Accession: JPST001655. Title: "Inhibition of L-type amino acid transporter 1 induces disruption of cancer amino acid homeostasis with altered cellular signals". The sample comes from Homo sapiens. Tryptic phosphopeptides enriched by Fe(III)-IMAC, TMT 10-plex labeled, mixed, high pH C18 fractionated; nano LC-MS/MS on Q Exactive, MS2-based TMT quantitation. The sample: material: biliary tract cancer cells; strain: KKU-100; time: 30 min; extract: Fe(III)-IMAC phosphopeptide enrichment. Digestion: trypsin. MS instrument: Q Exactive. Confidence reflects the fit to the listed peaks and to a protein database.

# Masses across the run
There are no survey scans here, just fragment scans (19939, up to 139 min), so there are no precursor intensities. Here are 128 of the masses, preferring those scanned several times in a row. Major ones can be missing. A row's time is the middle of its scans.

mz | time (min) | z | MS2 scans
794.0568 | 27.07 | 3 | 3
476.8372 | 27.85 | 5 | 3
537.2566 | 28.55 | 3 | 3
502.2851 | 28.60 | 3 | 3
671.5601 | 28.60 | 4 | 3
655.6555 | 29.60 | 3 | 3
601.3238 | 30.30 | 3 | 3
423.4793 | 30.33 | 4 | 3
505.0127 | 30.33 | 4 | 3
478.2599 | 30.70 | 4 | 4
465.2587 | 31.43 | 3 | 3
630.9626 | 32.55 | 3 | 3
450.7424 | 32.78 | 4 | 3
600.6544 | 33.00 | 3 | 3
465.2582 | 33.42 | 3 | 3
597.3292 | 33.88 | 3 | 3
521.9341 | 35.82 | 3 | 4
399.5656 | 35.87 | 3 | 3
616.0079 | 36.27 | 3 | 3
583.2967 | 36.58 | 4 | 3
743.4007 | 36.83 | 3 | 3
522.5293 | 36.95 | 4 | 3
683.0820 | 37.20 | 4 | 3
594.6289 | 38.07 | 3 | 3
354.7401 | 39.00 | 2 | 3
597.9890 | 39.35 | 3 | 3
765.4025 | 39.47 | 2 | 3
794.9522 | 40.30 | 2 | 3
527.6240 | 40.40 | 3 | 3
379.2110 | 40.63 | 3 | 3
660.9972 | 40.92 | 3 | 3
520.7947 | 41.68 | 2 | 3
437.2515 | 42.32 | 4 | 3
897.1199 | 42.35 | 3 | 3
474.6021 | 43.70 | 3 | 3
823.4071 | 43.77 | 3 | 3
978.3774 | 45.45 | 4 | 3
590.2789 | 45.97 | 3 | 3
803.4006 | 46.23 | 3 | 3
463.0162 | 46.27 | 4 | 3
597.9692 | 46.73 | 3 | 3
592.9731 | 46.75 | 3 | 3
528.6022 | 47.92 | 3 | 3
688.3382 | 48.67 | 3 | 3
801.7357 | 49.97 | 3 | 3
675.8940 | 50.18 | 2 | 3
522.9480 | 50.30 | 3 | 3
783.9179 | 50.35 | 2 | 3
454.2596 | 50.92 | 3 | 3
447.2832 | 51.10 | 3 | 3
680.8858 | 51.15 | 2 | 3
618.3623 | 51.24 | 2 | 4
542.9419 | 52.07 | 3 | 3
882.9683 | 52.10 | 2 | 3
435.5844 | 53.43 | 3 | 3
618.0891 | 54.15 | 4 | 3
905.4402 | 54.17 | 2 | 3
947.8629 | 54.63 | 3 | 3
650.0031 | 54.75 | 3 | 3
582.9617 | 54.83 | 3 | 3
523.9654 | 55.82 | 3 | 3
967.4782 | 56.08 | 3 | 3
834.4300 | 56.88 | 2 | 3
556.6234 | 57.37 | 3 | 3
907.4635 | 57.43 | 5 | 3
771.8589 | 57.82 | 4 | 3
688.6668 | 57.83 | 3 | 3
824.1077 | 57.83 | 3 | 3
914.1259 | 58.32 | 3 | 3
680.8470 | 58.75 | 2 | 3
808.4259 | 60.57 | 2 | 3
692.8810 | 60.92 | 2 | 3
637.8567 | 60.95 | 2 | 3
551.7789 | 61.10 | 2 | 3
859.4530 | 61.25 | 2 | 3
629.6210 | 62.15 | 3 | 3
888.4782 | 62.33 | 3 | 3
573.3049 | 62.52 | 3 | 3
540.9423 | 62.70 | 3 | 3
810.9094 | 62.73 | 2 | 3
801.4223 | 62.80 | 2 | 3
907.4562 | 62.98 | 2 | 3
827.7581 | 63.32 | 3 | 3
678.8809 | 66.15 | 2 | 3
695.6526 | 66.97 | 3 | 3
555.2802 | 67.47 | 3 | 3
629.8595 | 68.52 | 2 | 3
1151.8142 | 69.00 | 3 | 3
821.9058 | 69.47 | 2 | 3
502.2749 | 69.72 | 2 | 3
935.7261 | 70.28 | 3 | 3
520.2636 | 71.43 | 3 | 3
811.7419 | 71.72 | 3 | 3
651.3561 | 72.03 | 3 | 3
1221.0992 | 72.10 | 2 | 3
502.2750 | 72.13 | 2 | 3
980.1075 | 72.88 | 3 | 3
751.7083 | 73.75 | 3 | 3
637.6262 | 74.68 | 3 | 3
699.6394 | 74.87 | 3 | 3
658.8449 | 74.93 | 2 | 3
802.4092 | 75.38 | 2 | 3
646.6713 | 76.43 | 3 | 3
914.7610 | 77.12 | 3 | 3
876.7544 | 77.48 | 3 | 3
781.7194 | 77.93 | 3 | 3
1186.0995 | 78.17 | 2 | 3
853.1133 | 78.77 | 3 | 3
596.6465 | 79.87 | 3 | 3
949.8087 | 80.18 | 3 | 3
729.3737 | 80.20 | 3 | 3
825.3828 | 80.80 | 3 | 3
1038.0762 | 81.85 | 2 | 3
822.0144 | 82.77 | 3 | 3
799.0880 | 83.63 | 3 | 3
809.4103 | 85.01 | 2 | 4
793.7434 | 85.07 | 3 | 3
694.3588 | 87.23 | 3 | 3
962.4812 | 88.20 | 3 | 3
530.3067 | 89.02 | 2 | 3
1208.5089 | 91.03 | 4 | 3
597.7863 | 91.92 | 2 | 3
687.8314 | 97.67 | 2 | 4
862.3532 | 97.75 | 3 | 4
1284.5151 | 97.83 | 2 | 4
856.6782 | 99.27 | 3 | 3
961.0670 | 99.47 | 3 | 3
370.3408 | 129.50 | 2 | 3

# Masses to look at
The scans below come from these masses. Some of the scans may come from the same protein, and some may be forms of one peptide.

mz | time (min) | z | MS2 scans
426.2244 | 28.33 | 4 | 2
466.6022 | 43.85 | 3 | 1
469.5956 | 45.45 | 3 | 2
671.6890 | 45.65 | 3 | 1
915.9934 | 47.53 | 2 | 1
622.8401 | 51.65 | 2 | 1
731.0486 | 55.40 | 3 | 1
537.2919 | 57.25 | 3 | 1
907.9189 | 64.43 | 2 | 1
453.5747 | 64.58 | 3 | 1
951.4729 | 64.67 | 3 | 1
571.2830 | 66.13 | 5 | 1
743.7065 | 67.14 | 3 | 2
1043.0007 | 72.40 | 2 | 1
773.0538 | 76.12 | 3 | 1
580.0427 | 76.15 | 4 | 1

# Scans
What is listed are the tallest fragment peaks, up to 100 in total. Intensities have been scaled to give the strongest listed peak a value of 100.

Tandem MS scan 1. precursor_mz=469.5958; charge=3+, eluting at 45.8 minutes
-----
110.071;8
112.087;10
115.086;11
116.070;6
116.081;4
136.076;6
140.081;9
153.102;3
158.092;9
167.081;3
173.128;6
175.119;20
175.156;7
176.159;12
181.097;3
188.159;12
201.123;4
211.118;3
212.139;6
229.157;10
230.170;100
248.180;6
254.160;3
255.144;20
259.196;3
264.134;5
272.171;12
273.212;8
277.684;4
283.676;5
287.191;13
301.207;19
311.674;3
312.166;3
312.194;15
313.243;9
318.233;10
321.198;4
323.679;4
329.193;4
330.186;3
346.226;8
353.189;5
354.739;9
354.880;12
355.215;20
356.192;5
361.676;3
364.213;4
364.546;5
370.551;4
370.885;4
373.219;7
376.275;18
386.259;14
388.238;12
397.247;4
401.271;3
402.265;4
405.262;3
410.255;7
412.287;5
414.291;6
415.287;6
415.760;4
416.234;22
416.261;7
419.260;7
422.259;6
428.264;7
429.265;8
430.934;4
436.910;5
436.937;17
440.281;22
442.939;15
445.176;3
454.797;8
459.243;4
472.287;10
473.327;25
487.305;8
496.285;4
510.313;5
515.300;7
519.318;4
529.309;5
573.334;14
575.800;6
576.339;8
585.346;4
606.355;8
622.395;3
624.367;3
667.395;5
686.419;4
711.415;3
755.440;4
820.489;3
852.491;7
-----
First choice: (tmt)-ARPS(ph)LTVTPR, probability 99%
Fragment assignments:
mz,ion
230.170,cleaved tag
440.281,b2-NH3
175.119,y1
255.144,y2-NH3
301.207,b1
436.937,precursor-H3PO4+++
312.194,b4-H3PO4++
573.334,y5
272.171,y2
112.087,immonium R-NH3
472.287,y4
229.157,b2++
158.092,y1-NH3
273.212,a1
373.219,y3
852.491,y8-H3PO4
419.260,b6-H3PO4++
356.192,y3-NH3
459.243,b6-H2O++
686.419,y6
755.440,y7-H3PO4
277.684,b3++
519.318,b8-H3PO4++
254.160,y2-H2O

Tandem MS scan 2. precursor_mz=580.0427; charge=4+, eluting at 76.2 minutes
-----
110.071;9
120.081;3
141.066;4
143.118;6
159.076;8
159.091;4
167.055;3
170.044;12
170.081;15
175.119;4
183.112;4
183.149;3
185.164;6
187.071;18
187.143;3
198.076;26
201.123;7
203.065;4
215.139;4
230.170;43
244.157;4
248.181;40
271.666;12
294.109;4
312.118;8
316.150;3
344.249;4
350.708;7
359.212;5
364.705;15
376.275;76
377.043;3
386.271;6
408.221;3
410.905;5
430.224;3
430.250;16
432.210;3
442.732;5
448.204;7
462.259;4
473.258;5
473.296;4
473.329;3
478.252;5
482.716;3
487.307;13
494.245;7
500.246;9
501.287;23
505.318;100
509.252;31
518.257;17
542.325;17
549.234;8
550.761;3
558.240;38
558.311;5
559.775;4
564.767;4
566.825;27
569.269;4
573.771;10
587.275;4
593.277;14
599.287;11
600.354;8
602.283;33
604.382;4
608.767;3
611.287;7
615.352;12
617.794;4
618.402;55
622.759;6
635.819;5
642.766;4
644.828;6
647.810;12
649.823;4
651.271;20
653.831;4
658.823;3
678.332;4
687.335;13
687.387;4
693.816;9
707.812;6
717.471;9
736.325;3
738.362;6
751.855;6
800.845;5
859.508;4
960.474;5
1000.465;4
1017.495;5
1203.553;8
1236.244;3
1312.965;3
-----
First choice: (tmt)-RSS(ph)WSSDEGIGEVLEK(tmt), probability 85% / (tmt)-RS(ph)SWSSDEGIGEVLEK(tmt), probability 15%
The peaks do not settle the modification site.
Fragment assignments for the leading candidate:
mz,ion
505.318,y2
376.275,y1
618.402,y3
230.170,cleaved tag
558.240,b7++
602.283,b9-H3PO4++
509.252,b7-H3PO4++
651.271,b9++
187.071,internal-EG
542.325,b3-H3PO4
364.705,b4-H3PO4++
687.335,b11-H3PO4++
487.307,y2-H2O
271.666,b3-H3PO4++
573.771,b8-H3PO4++
717.471,y4
1203.553,b9-H3PO4
549.234,b7-H2O++
159.076,internal-EG-CO
448.204,b5-H2O++
386.271,b1
751.855,b12-H3PO4++
622.759,b8++
707.812,b10++
1017.495,b7-H3PO4
800.845,b12++
203.065,internal-SD
159.091,immonium W
244.157,y2-H2O++
408.221,b5-H3PO4++
736.325,b11++
658.823,b10-H3PO4++

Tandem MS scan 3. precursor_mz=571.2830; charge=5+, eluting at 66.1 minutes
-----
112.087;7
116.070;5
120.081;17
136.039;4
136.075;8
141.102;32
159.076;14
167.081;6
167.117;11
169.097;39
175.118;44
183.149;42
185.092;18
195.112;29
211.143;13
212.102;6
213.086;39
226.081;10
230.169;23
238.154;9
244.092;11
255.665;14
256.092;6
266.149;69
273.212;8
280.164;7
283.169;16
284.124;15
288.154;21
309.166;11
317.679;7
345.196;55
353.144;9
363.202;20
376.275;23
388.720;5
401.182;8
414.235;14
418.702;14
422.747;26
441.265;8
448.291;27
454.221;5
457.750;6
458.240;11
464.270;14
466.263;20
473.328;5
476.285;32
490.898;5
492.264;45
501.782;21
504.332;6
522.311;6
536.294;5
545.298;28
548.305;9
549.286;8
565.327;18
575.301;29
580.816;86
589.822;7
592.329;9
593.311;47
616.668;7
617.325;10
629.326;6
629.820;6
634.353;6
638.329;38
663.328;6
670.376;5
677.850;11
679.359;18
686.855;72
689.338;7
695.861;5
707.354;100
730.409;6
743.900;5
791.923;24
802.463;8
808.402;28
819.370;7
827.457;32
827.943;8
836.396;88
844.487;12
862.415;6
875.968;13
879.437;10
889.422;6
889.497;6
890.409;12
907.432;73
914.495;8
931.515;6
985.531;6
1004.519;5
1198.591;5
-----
First choice: (tmt)-DFTNEAPPAPLPDASASPLS(ph)PHRR, probability 99%
Fragment assignments:
mz,ion
707.354,b4
836.396,b5
580.816,y11-H3PO4++
907.432,b6
686.855,y13-H3PO4++
266.149,internal-APP
345.196,b1
593.311,b3
492.264,b2
175.118,y1
183.149,internal-PL-CO
169.097,internal-AP
213.086,internal-PD
638.329,y12-H3PO4++
476.285,internal-PPAPL
141.102,internal-AP-CO
195.112,internal-PP
575.301,b3-H2O
545.298,y10-H3PO4++
808.402,a5
422.747,y7-H3PO4++
791.923,y15-H3PO4++
230.169,cleaved tag
501.782,y9-H3PO4++
363.202,internal-PPAP
466.263,y8-H3PO4++
565.327,y4
679.359,a4
185.092,internal-SP
120.081,immonium F
283.169,y4++
284.124,internal-PDA
464.270,a2
159.076,internal-AS
875.968,y17-H3PO4++
211.143,internal-PL
844.487,y7-H3PO4
890.409,b6-NH3
167.117,internal-PP-CO
244.092,internal-NE
226.081,internal-NE-H2O
879.437,a6
548.305,y4-NH3
112.087,immonium R-NH3
689.338,b4-H2O
317.679,y5-H3PO4++
819.370,b5-NH3
167.081,internal-SP-H2O
931.515,y8-H3PO4
889.422,b6-H2O
634.353,y5-H3PO4
490.898,y13+++

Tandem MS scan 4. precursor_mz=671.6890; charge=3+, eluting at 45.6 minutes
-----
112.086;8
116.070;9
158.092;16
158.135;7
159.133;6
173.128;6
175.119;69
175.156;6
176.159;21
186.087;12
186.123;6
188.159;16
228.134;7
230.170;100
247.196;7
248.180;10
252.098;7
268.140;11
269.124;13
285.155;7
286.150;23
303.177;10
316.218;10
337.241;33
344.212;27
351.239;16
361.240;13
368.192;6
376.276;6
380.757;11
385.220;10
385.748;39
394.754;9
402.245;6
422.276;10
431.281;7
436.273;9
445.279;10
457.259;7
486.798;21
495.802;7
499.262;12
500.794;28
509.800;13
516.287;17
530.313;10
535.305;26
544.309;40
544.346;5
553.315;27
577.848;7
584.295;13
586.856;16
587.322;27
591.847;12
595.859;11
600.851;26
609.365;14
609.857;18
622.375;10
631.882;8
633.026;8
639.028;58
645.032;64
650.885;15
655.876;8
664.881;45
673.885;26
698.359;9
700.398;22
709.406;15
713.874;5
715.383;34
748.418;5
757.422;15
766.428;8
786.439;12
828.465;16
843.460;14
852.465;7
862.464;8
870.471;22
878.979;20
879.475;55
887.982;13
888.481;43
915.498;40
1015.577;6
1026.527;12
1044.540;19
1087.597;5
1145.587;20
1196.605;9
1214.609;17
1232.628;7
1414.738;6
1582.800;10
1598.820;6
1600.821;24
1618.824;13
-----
First choice: (tmt)-NK(tmt)S(ph)TESLQANVQR, probability 95%
Fragment assignments:
mz,ion
230.170,cleaved tag
175.119,y1
639.028,precursor-H3PO4+++
664.881,b8-H3PO4++
915.498,y8
544.309,b6-H3PO4++
385.748,b3-H3PO4++
715.383,y6
500.794,b5-H3PO4++
344.212,b1
587.322,y5
600.851,b7-H3PO4++
286.150,y2-NH3
700.398,b9-H3PO4++
1145.587,y10
1044.540,y9
1214.609,y11-H3PO4
516.287,y4
828.465,y7
158.092,y1-NH3
351.239,b2++
757.422,b10-H3PO4++
584.295,b6-H2O++
186.087,internal-AN
1026.527,y9-H2O
786.439,y12-H3PO4++
499.262,y4-NH3
303.177,y2
316.218,a1
385.220,y3-NH3
698.359,y6-NH3
436.273,b4-H3PO4++
112.086,immonium R-NH3
228.134,internal-VQ
285.155,internal-ANV
402.245,y3
713.874,b8++

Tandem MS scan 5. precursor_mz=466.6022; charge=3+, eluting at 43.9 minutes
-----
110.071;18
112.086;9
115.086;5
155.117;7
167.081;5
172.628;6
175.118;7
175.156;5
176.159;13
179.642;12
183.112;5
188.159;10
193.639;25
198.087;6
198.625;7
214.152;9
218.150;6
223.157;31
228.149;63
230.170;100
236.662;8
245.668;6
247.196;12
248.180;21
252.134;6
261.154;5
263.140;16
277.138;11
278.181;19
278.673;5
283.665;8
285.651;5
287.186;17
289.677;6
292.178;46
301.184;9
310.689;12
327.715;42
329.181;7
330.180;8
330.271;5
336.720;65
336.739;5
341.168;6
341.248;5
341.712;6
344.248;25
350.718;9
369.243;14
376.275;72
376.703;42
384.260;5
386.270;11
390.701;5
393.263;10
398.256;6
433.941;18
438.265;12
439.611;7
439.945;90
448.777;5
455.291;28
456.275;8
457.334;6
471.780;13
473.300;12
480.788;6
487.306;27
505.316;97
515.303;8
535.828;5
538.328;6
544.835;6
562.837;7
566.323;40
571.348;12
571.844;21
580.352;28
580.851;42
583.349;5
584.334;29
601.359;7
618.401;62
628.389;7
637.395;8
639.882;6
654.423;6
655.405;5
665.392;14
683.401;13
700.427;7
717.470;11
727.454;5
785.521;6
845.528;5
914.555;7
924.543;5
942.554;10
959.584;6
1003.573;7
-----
First choice: (tmt)-RS(ph)QVIEK(tmt), probability 99%
Fragment assignments:
mz,ion
230.170,cleaved tag
505.316,y2
376.275,y1
228.149,b2-H3PO4++
618.401,y3
292.178,b3-H3PO4++
455.291,b2-H3PO4
487.306,y2-H2O
193.639,b1++
433.941,precursor-H3PO4+++
277.138,b2++
386.270,b1
717.470,y4
112.086,immonium R-NH3
914.555,y6-H3PO4
398.256,b5-H3PO4++
341.168,b3++
341.712,b4-H3PO4++
390.701,b4++
583.349,b3-H3PO4
845.528,y5
924.543,b6-H3PO4

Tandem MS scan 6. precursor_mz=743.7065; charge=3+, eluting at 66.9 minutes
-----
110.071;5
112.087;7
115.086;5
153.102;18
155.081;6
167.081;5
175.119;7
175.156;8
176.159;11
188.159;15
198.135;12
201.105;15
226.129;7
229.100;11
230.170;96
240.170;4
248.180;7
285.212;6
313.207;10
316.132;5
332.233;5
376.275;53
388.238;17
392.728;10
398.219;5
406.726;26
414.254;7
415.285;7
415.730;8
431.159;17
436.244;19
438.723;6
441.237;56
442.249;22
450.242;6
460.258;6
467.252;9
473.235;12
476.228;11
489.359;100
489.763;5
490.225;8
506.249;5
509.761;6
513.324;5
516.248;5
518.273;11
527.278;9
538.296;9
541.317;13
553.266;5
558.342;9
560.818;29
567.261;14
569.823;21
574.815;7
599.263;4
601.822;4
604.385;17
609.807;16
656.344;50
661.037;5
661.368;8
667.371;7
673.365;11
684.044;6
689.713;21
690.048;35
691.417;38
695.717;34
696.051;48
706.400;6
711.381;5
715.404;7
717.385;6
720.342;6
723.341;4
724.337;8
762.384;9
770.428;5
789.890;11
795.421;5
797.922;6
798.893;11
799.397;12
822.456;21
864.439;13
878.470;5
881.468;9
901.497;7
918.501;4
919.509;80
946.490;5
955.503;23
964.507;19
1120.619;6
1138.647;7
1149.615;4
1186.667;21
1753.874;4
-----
First choice: (tmt)-M(ox)EVDRS(ph)PGLPMSDLK(tmt), probability 99%
Fragment assignments:
mz,ion
489.359,y2
230.170,cleaved tag
919.509,y6
376.275,y1
656.344,b4-CH4SO
691.417,y4
442.249,b2-CH4SO
822.456,y5
1186.667,y9
431.159,internal-PMSD
604.385,y3
541.317,b3-CH4SO
473.235,b6-H3PO4++
112.087,immonium R-NH3
901.497,y6-H2O
706.400,y11-H3PO4++
438.723,b5++
460.258,y6++
720.342,b4
506.249,b2
316.132,internal-PMS
599.263,b8++

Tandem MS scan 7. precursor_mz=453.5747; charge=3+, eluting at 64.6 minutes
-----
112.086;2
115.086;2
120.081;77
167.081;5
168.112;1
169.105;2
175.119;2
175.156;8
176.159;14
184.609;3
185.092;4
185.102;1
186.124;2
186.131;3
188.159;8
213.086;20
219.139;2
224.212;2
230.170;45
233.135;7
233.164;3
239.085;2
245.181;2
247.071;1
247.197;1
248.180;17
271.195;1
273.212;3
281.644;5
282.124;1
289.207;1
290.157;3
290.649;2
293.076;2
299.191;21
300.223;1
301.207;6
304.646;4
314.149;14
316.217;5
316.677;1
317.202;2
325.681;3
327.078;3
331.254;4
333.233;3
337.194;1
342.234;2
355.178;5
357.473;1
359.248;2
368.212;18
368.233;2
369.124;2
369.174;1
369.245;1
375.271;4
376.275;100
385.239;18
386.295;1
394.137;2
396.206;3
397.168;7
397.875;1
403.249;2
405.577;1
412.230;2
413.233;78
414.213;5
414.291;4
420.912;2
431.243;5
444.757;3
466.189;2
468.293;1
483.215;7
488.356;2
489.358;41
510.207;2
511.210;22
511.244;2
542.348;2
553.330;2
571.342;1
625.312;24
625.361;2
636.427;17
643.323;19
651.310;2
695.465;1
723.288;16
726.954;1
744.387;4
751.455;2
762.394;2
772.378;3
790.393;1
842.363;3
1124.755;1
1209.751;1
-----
First choice: (tmt)-S(ph)NPDFLK(tmt), probability 99%
Fragment assignments:
mz,ion
376.275,y1
413.233,b2-H3PO4
120.081,immonium F
230.170,cleaved tag
489.358,y2
625.312,b4-H3PO4
511.210,b2
213.086,internal-PD
636.427,y3
723.288,b4
483.215,a2
397.168,b1
185.092,internal-PD-CO
772.378,b5-H3PO4
245.181,y2++
359.248,y1-NH3
751.455,y4
420.912,precursor-H3PO4+++
369.174,a1

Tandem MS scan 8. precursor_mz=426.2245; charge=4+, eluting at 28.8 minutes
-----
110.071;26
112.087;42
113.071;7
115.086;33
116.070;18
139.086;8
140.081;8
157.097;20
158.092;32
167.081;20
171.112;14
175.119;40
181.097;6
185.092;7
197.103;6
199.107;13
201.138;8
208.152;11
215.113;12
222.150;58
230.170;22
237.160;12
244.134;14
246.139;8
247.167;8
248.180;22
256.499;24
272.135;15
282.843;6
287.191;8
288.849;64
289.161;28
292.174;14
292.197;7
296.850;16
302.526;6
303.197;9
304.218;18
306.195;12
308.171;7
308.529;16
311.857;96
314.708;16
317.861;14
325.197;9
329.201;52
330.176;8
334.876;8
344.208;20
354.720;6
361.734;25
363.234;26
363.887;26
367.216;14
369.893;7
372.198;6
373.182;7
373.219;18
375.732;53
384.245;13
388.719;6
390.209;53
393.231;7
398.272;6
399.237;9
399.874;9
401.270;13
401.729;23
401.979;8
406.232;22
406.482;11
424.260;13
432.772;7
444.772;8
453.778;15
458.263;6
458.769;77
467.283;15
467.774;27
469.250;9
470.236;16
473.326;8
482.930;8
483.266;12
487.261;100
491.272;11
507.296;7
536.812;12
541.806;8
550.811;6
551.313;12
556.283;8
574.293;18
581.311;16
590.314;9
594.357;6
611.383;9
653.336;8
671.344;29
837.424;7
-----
First choice: (tmt)-GRPARPS(ph)PSPTGGR, probability 99%
Fragment assignments:
mz,ion
487.261,y5
288.849,b6+++
222.150,b2++
375.732,b5-NH3++
390.209,y4
112.087,immonium R-NH3
175.119,y1
158.092,y1-NH3
671.344,y7
289.161,y3
256.499,b5+++
401.729,precursor-H3PO4++++
230.170,cleaved tag
157.097,internal-PS-CO
167.081,internal-PS-H2O
574.293,y6
470.236,y5-NH3
581.311,y12-H3PO4++
467.283,b7-H3PO4++
272.135,y3-NH3
171.112,internal-PT-CO
244.134,y5++
424.260,b6-NH3++
199.107,internal-PT
384.245,b5++
306.195,b4++
215.113,y2-NH3
469.250,y5-H2O
611.383,b4
325.197,internal-RPA
653.336,y7-H2O
556.283,y6-H2O
401.979,precursor-H3PO4++++ 13C
287.191,b1
432.772,b6++
837.424,y9-H3PO4
373.182,y4-NH3
185.092,internal-PS
594.357,b4-NH3
181.097,internal-PT-H2O
372.198,y4-H2O

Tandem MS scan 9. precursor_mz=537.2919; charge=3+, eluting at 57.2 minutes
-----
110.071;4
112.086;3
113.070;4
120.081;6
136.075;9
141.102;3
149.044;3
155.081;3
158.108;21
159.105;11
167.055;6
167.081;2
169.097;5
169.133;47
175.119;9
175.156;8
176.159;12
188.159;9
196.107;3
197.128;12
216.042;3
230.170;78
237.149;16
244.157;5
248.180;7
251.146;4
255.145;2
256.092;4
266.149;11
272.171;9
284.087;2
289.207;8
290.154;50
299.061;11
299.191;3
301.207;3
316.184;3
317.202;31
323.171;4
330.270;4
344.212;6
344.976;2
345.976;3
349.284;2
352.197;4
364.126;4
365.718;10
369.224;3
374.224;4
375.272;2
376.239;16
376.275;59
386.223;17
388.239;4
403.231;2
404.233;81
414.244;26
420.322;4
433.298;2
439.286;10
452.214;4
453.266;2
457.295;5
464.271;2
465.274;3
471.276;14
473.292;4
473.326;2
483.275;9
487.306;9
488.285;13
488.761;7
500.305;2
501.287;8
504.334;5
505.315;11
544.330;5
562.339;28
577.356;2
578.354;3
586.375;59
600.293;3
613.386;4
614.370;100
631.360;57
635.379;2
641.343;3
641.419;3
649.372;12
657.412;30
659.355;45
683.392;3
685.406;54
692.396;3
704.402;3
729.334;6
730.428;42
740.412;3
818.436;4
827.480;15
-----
First choice: (tmt)-SSPLAPVS(ph)GEK(tmt), probability 99%
Fragment assignments:
mz,ion
614.370,b4
404.233,b2
230.170,cleaved tag
376.275,y1
586.375,a4
631.360,y4-H3PO4
685.406,b5
169.133,internal-PV-CO
730.428,y5-H3PO4
317.202,b1
657.412,a5
562.339,y3
414.244,y6-H3PO4++
386.223,b2-H2O
376.239,a2
827.480,y6-H3PO4
197.128,internal-PV
505.315,y2
365.718,y5-H3PO4++
487.306,y2-H2O
483.275,b3-H2O
289.207,a1
501.287,b3
729.334,y4
544.330,y3-H2O
244.157,y2-H2O++
169.097,internal-AP
473.292,a3
364.126,internal-PVS(ph)
141.102,internal-AP-CO
316.184,y4-H3PO4++

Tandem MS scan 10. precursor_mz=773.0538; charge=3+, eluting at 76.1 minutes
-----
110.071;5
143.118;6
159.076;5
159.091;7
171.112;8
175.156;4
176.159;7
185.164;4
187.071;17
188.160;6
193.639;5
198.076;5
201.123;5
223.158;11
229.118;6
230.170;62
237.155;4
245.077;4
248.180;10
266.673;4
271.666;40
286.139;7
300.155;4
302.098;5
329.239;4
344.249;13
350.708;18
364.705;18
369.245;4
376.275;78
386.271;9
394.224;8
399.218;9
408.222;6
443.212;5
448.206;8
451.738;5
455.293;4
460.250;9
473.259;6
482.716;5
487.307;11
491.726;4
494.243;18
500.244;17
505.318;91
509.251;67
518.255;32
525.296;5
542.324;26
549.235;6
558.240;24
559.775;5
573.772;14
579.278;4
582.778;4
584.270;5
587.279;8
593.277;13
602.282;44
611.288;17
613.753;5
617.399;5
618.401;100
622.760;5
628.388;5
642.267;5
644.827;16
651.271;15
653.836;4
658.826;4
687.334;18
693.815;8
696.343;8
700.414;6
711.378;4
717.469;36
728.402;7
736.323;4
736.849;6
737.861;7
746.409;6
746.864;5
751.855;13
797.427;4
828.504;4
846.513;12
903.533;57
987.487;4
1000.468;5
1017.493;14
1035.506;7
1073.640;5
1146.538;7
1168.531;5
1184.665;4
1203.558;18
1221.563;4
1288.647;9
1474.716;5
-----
The same neutral mass as scan 2, in a different charge state and at about the same time. Recurring here: scan 2's b7++, b8++, b9++, b11++, y1, y2, y3 and y4.
First choice: (tmt)-RSS(ph)WSSDEGIGEVLEK(tmt), probability 75% / (tmt)-RS(ph)SWSSDEGIGEVLEK(tmt), probability 25%
The peaks do not settle the modification site.
Fragment assignments for the leading candidate:
mz,ion
618.401,y3
505.318,y2
376.275,y1
509.251,b7-H3PO4++
230.170,cleaved tag
903.533,y6
602.282,b9-H3PO4++
271.666,b3-H3PO4++
717.469,y4
542.324,b3-H3PO4
558.240,b7++
1203.558,b9-H3PO4
687.334,b11-H3PO4++
364.705,b4-H3PO4++
187.071,internal-EG
651.271,b9++
1017.493,b7-H3PO4
573.772,b8-H3PO4++
751.855,b12-H3PO4++
846.513,y5
487.307,y2-H2O
386.271,b1
171.112,internal-GI
448.206,b5-H2O++
728.402,b4-H3PO4
1146.538,b8-H3PO4
286.139,internal-GEV
159.091,immonium W
549.235,b7-H2O++
143.118,internal-GI-CO
408.222,b5-H3PO4++
229.118,internal-EV
302.098,internal-DEG
159.076,internal-EG-CO
451.738,b6-H3PO4++
622.760,b8++
1073.640,y8
642.267,b9-H2O++
201.123,internal-EV-CO
193.639,b1++
613.753,b8-H2O++
658.826,b10-H3PO4++
828.504,y5-H2O
300.155,internal-EGI
245.077,internal-DE
237.155,b2++
1184.665,y9-H2O
736.323,b11++
455.293,b2-H2O

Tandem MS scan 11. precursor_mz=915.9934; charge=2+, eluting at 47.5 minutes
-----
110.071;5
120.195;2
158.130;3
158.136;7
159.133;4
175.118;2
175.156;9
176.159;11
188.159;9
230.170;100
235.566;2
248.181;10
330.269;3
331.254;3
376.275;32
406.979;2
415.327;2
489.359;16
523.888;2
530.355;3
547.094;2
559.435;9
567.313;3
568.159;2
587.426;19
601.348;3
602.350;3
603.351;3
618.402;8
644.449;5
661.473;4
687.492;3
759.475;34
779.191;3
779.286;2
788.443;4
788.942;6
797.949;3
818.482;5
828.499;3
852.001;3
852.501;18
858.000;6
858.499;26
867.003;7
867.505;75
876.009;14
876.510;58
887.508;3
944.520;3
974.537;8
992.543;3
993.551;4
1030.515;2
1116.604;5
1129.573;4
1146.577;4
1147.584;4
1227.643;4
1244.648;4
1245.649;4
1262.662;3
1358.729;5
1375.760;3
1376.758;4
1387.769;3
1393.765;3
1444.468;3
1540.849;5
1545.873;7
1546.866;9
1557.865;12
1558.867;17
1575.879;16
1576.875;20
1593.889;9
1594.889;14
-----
First choice: (tmt)-K(tmt)GDSS(ph)AEELK(tmt), probability 75% / (tmt)-K(tmt)GDS(ph)SAEELK(tmt), probability 25%
The peaks do not settle the modification site.
Fragment assignments for the leading candidate:
mz,ion
230.170,cleaved tag
759.475,b3
376.275,y1
587.426,b1
489.359,y2
559.435,a1
974.537,y7-H3PO4
618.402,y3
867.003,precursor-H3PO4++
818.482,y5
644.449,b2
1147.584,y9-H3PO4 13C
1245.649,b8-H3PO4 13C
1146.577,y9-H3PO4
1244.648,b8-H3PO4
828.499,b4-H2O
887.508,y6-H3PO4

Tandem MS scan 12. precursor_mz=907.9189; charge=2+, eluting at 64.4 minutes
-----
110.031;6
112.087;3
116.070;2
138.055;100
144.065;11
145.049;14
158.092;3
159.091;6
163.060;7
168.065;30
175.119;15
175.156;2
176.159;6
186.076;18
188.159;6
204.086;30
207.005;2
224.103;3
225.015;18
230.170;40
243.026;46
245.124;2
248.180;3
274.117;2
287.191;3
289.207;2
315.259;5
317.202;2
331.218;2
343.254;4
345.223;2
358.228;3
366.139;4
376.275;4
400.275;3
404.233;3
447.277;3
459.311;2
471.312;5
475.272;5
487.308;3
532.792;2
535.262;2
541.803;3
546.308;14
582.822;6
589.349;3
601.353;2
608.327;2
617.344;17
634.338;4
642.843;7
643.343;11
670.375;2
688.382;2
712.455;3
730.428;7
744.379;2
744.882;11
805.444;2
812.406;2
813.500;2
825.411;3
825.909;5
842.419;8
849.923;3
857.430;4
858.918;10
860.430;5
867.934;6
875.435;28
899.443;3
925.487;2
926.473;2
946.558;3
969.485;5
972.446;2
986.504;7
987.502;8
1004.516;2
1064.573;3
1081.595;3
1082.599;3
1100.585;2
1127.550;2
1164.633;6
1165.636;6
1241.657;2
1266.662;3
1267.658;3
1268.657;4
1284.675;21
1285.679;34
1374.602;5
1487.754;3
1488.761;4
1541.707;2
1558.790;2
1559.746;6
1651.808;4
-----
First choice: (tmt)-LGSGGS(ph)GDGPSVSWSR, probability 45% / (tmt)-LGSGGSGDGPS(ph)VSWSR, probability 40%
The peaks do not settle the modification site.
Fragment assignments for the leading candidate:
mz,ion
230.170,cleaved tag
875.435,y8
175.119,y1
842.419,b8-H3PO4
159.091,immonium W
315.259,a1
1374.602,y15-H3PO4
343.254,b1
857.430,y8-H2O
158.092,y1-NH3
112.087,immonium R-NH3
400.275,b2
487.308,b3
899.443,b9-H3PO4
535.262,y4
670.375,b6-H3PO4
972.446,y9-H2O
459.311,a3
245.124,y2-NH3
601.353,b5

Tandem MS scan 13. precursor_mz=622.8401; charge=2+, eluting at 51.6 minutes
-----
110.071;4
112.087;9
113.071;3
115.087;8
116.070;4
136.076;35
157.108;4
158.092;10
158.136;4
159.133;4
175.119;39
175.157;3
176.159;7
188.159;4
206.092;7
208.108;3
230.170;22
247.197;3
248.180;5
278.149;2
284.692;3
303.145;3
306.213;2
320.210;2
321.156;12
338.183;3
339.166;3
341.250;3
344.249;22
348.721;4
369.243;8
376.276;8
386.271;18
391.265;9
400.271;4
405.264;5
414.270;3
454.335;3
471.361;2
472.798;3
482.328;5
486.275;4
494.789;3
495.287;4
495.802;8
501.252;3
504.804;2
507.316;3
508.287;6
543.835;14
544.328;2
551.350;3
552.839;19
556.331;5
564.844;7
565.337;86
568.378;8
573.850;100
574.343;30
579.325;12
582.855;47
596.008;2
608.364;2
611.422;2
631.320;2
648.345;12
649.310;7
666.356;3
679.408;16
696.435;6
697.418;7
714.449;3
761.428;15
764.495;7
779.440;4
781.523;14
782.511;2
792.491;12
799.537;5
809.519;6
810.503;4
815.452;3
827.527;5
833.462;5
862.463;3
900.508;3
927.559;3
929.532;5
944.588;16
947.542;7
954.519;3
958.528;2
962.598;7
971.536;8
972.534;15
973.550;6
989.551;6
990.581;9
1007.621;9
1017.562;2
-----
First choice: (tmt)-RLS(ph)AGLYR, probability 99%
Fragment assignments:
mz,ion
573.850,precursor-H3PO4++
175.119,y1
136.076,immonium Y
230.170,cleaved tag
386.271,b1
761.428,y7-H3PO4
321.156,y2-NH3
648.345,b3-H2O
579.325,y5
158.092,y1-NH3
112.087,immonium R-NH3
568.378,b3-H3PO4
696.435,b5-H3PO4
508.287,y4
809.519,b6-H3PO4
405.264,b6-H3PO4++
482.328,b2-NH3
348.721,b5-H3PO4++
157.108,y1-H2O
666.356,b3
338.183,y2
471.361,a2
320.210,b4-H3PO4++

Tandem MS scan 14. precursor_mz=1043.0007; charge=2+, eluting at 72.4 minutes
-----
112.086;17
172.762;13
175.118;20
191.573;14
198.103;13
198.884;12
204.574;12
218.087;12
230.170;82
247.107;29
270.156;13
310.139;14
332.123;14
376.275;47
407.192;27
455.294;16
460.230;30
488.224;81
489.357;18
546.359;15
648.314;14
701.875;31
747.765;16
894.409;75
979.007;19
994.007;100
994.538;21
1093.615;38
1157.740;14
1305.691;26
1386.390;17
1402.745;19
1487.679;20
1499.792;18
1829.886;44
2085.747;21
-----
First choice: (ac)-S(ph)YGRPPPDVEGMTSLK(tmt), probability 99%
Fragment assignments:
mz,ion
994.007,precursor-H3PO4++
230.170,cleaved tag
488.224,b4-H3PO4
894.409,b8-H3PO4
376.275,y1
1093.615,y8
701.875,y11++
407.192,internal-PPPD
1305.691,y10
994.538,y7
1402.745,y11
489.357,y2
1499.792,y12
112.086,immonium R-NH3
332.123,b3-H3PO4
310.139,internal-PPD

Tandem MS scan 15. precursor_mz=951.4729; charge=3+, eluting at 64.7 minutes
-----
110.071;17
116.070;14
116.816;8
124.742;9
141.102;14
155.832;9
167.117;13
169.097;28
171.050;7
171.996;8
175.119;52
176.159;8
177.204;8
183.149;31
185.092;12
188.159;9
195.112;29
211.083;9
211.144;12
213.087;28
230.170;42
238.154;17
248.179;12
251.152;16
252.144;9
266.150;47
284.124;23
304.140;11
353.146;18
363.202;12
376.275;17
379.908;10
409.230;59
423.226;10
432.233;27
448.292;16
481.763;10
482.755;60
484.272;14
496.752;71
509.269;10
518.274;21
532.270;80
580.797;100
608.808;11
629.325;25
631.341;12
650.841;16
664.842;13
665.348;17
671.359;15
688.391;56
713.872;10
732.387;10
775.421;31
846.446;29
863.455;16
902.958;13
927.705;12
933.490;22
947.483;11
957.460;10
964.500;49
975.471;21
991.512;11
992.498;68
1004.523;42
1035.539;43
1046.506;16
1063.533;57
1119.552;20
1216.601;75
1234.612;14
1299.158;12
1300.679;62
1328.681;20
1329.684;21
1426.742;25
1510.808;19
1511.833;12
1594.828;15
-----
First choice: (tmt)-RDFTNEAPPAPLPDASASPLS(ph)PHR, probability 98%
Fragment assignments:
mz,ion
580.797,b8++
532.270,b7++
1216.601,y12-H3PO4
496.752,b6++
992.498,b6
1300.679,a10
409.230,y3
1063.533,b7
688.391,y6-H3PO4
175.119,y1
964.500,a6
266.150,internal-APP
1035.539,a7
230.170,cleaved tag
1004.523,y10-H3PO4
183.149,internal-PL-CO
775.421,y7-H3PO4
195.112,internal-PP
213.087,internal-PD
169.097,internal-AP
432.233,b5++
1426.742,y14-H3PO4
629.325,b9++
284.124,internal-PDA
933.490,y9-H3PO4
975.471,b6-NH3
1329.684,y13-H3PO4
1119.552,y11-H3PO4
1328.681,b10
110.071,immonium H
665.348,y13-H3PO4++
1046.506,b7-NH3
251.152,b2++
863.455,b5
1594.828,y16-H3PO4
141.102,internal-AP-CO
484.272,b2-NH3
902.958,b15-NH3++
664.842,b10++
167.117,internal-PP-CO
185.092,internal-SP
363.202,internal-PPAP
211.144,internal-PL
631.341,b3-NH3
608.808,y12-H3PO4++
423.226,b5-H2O++
713.872,y14-H3PO4++
732.387,b4-NH3

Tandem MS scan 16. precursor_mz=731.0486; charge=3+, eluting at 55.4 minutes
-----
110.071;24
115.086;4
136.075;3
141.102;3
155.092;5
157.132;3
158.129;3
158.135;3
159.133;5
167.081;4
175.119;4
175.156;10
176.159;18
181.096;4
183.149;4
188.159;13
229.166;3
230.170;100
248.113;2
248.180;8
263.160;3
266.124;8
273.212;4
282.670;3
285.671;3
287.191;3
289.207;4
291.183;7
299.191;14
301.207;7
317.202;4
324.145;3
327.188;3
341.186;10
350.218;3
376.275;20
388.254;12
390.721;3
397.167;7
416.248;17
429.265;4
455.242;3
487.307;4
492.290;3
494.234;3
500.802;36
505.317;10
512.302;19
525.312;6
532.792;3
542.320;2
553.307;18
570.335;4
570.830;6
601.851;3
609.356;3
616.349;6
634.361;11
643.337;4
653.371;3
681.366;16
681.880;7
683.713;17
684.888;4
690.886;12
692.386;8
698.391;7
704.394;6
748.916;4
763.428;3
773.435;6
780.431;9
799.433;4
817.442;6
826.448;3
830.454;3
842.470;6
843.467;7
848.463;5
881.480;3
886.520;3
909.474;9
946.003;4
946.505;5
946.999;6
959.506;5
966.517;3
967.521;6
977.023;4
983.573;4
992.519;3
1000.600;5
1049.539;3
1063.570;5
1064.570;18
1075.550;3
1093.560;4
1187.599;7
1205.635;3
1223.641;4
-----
First choice: (tmt)-WHQVETT(ph)PLREEK(tmt), probability 95%
Fragment assignments:
mz,ion
230.170,cleaved tag
500.802,y6++
110.071,immonium H
376.275,y1
553.307,b2
416.248,b1
681.366,b3
388.254,a1
634.361,y3
341.186,b3++
505.317,y2
780.431,b4
909.474,b5
698.391,precursor-H3PO4+++
525.312,a2
773.435,y4-NH3
616.349,y3-H2O
1000.600,y6
983.573,y6-NH3
1093.560,b7-H3PO4
487.307,y2-H2O
390.721,b4++
653.371,a3
492.290,y6-NH3++
886.520,y5-NH3
455.242,b5++
881.480,a5
992.519,b6-H2O
494.234,internal-HQVE
542.320,y7-H3PO4++

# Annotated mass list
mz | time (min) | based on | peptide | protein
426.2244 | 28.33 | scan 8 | (tmt)-GRPARPS(ph)PSPTGGR | CCDC61
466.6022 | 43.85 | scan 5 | (tmt)-RS(ph)QVIEK(tmt) | MPRIP
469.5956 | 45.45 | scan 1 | (tmt)-ARPS(ph)LTVTPR | HASPIN
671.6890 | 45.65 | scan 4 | (tmt)-NK(tmt)S(ph)TESLQANVQR | RPL13
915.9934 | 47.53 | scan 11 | (tmt)-K(tmt)GDSS(ph)AEELK(tmt) (site uncertain) | RPL13
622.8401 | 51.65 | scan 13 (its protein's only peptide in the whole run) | (tmt)-RLS(ph)AGLYR | NAB1 (rests on one peptide)
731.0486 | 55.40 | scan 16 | (tmt)-WHQVETT(ph)PLREEK(tmt) | MPRIP
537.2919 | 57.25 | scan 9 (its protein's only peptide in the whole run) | (tmt)-SSPLAPVS(ph)GEK(tmt) | LMF2 (rests on one peptide)
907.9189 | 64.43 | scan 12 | (tmt)-LGSGGS(ph)GDGPSVSWSR (site uncertain) | CCDC61
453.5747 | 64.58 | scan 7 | (tmt)-S(ph)NPDFLK(tmt) | MPRIP
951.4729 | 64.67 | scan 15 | (tmt)-RDFTNEAPPAPLPDASASPLS(ph)PHR | MPRIP
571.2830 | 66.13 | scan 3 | (tmt)-DFTNEAPPAPLPDASASPLS(ph)PHRR | MPRIP
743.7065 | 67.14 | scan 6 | (tmt)-M(ox)EVDRS(ph)PGLPMSDLK(tmt) | MPRIP
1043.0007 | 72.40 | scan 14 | (ac)-S(ph)YGRPPPDVEGMTSLK(tmt) | SRSF2
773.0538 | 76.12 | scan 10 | (tmt)-RSS(ph)WSSDEGIGEVLEK(tmt) (site uncertain) | TMEM94
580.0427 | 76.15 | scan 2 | (tmt)-RSS(ph)WSSDEGIGEVLEK(tmt) (site uncertain) | TMEM94

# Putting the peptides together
- Scans 3, 5, 6, 7, 15 and 16: 6 peptides of Myosin phosphatase Rho-interacting protein (MPRIP, Q6WCQ1). These scans cover residues 300-306, 345-369, 614-628, 640-652 and 993-999 of its 1025 residues.
- Scans 4 and 11: 2 peptides of Large ribosomal subunit protein eL13 (RPL13, P26373). These scans cover residues 104-116 and 136-145 of its 211 residues.
- Scans 8 and 12: 2 peptides of Centrosomal protein CCDC61 (CCDC61, Q9Y6R9). These scans cover residues 328-341 and 371-386 of its 512 residues.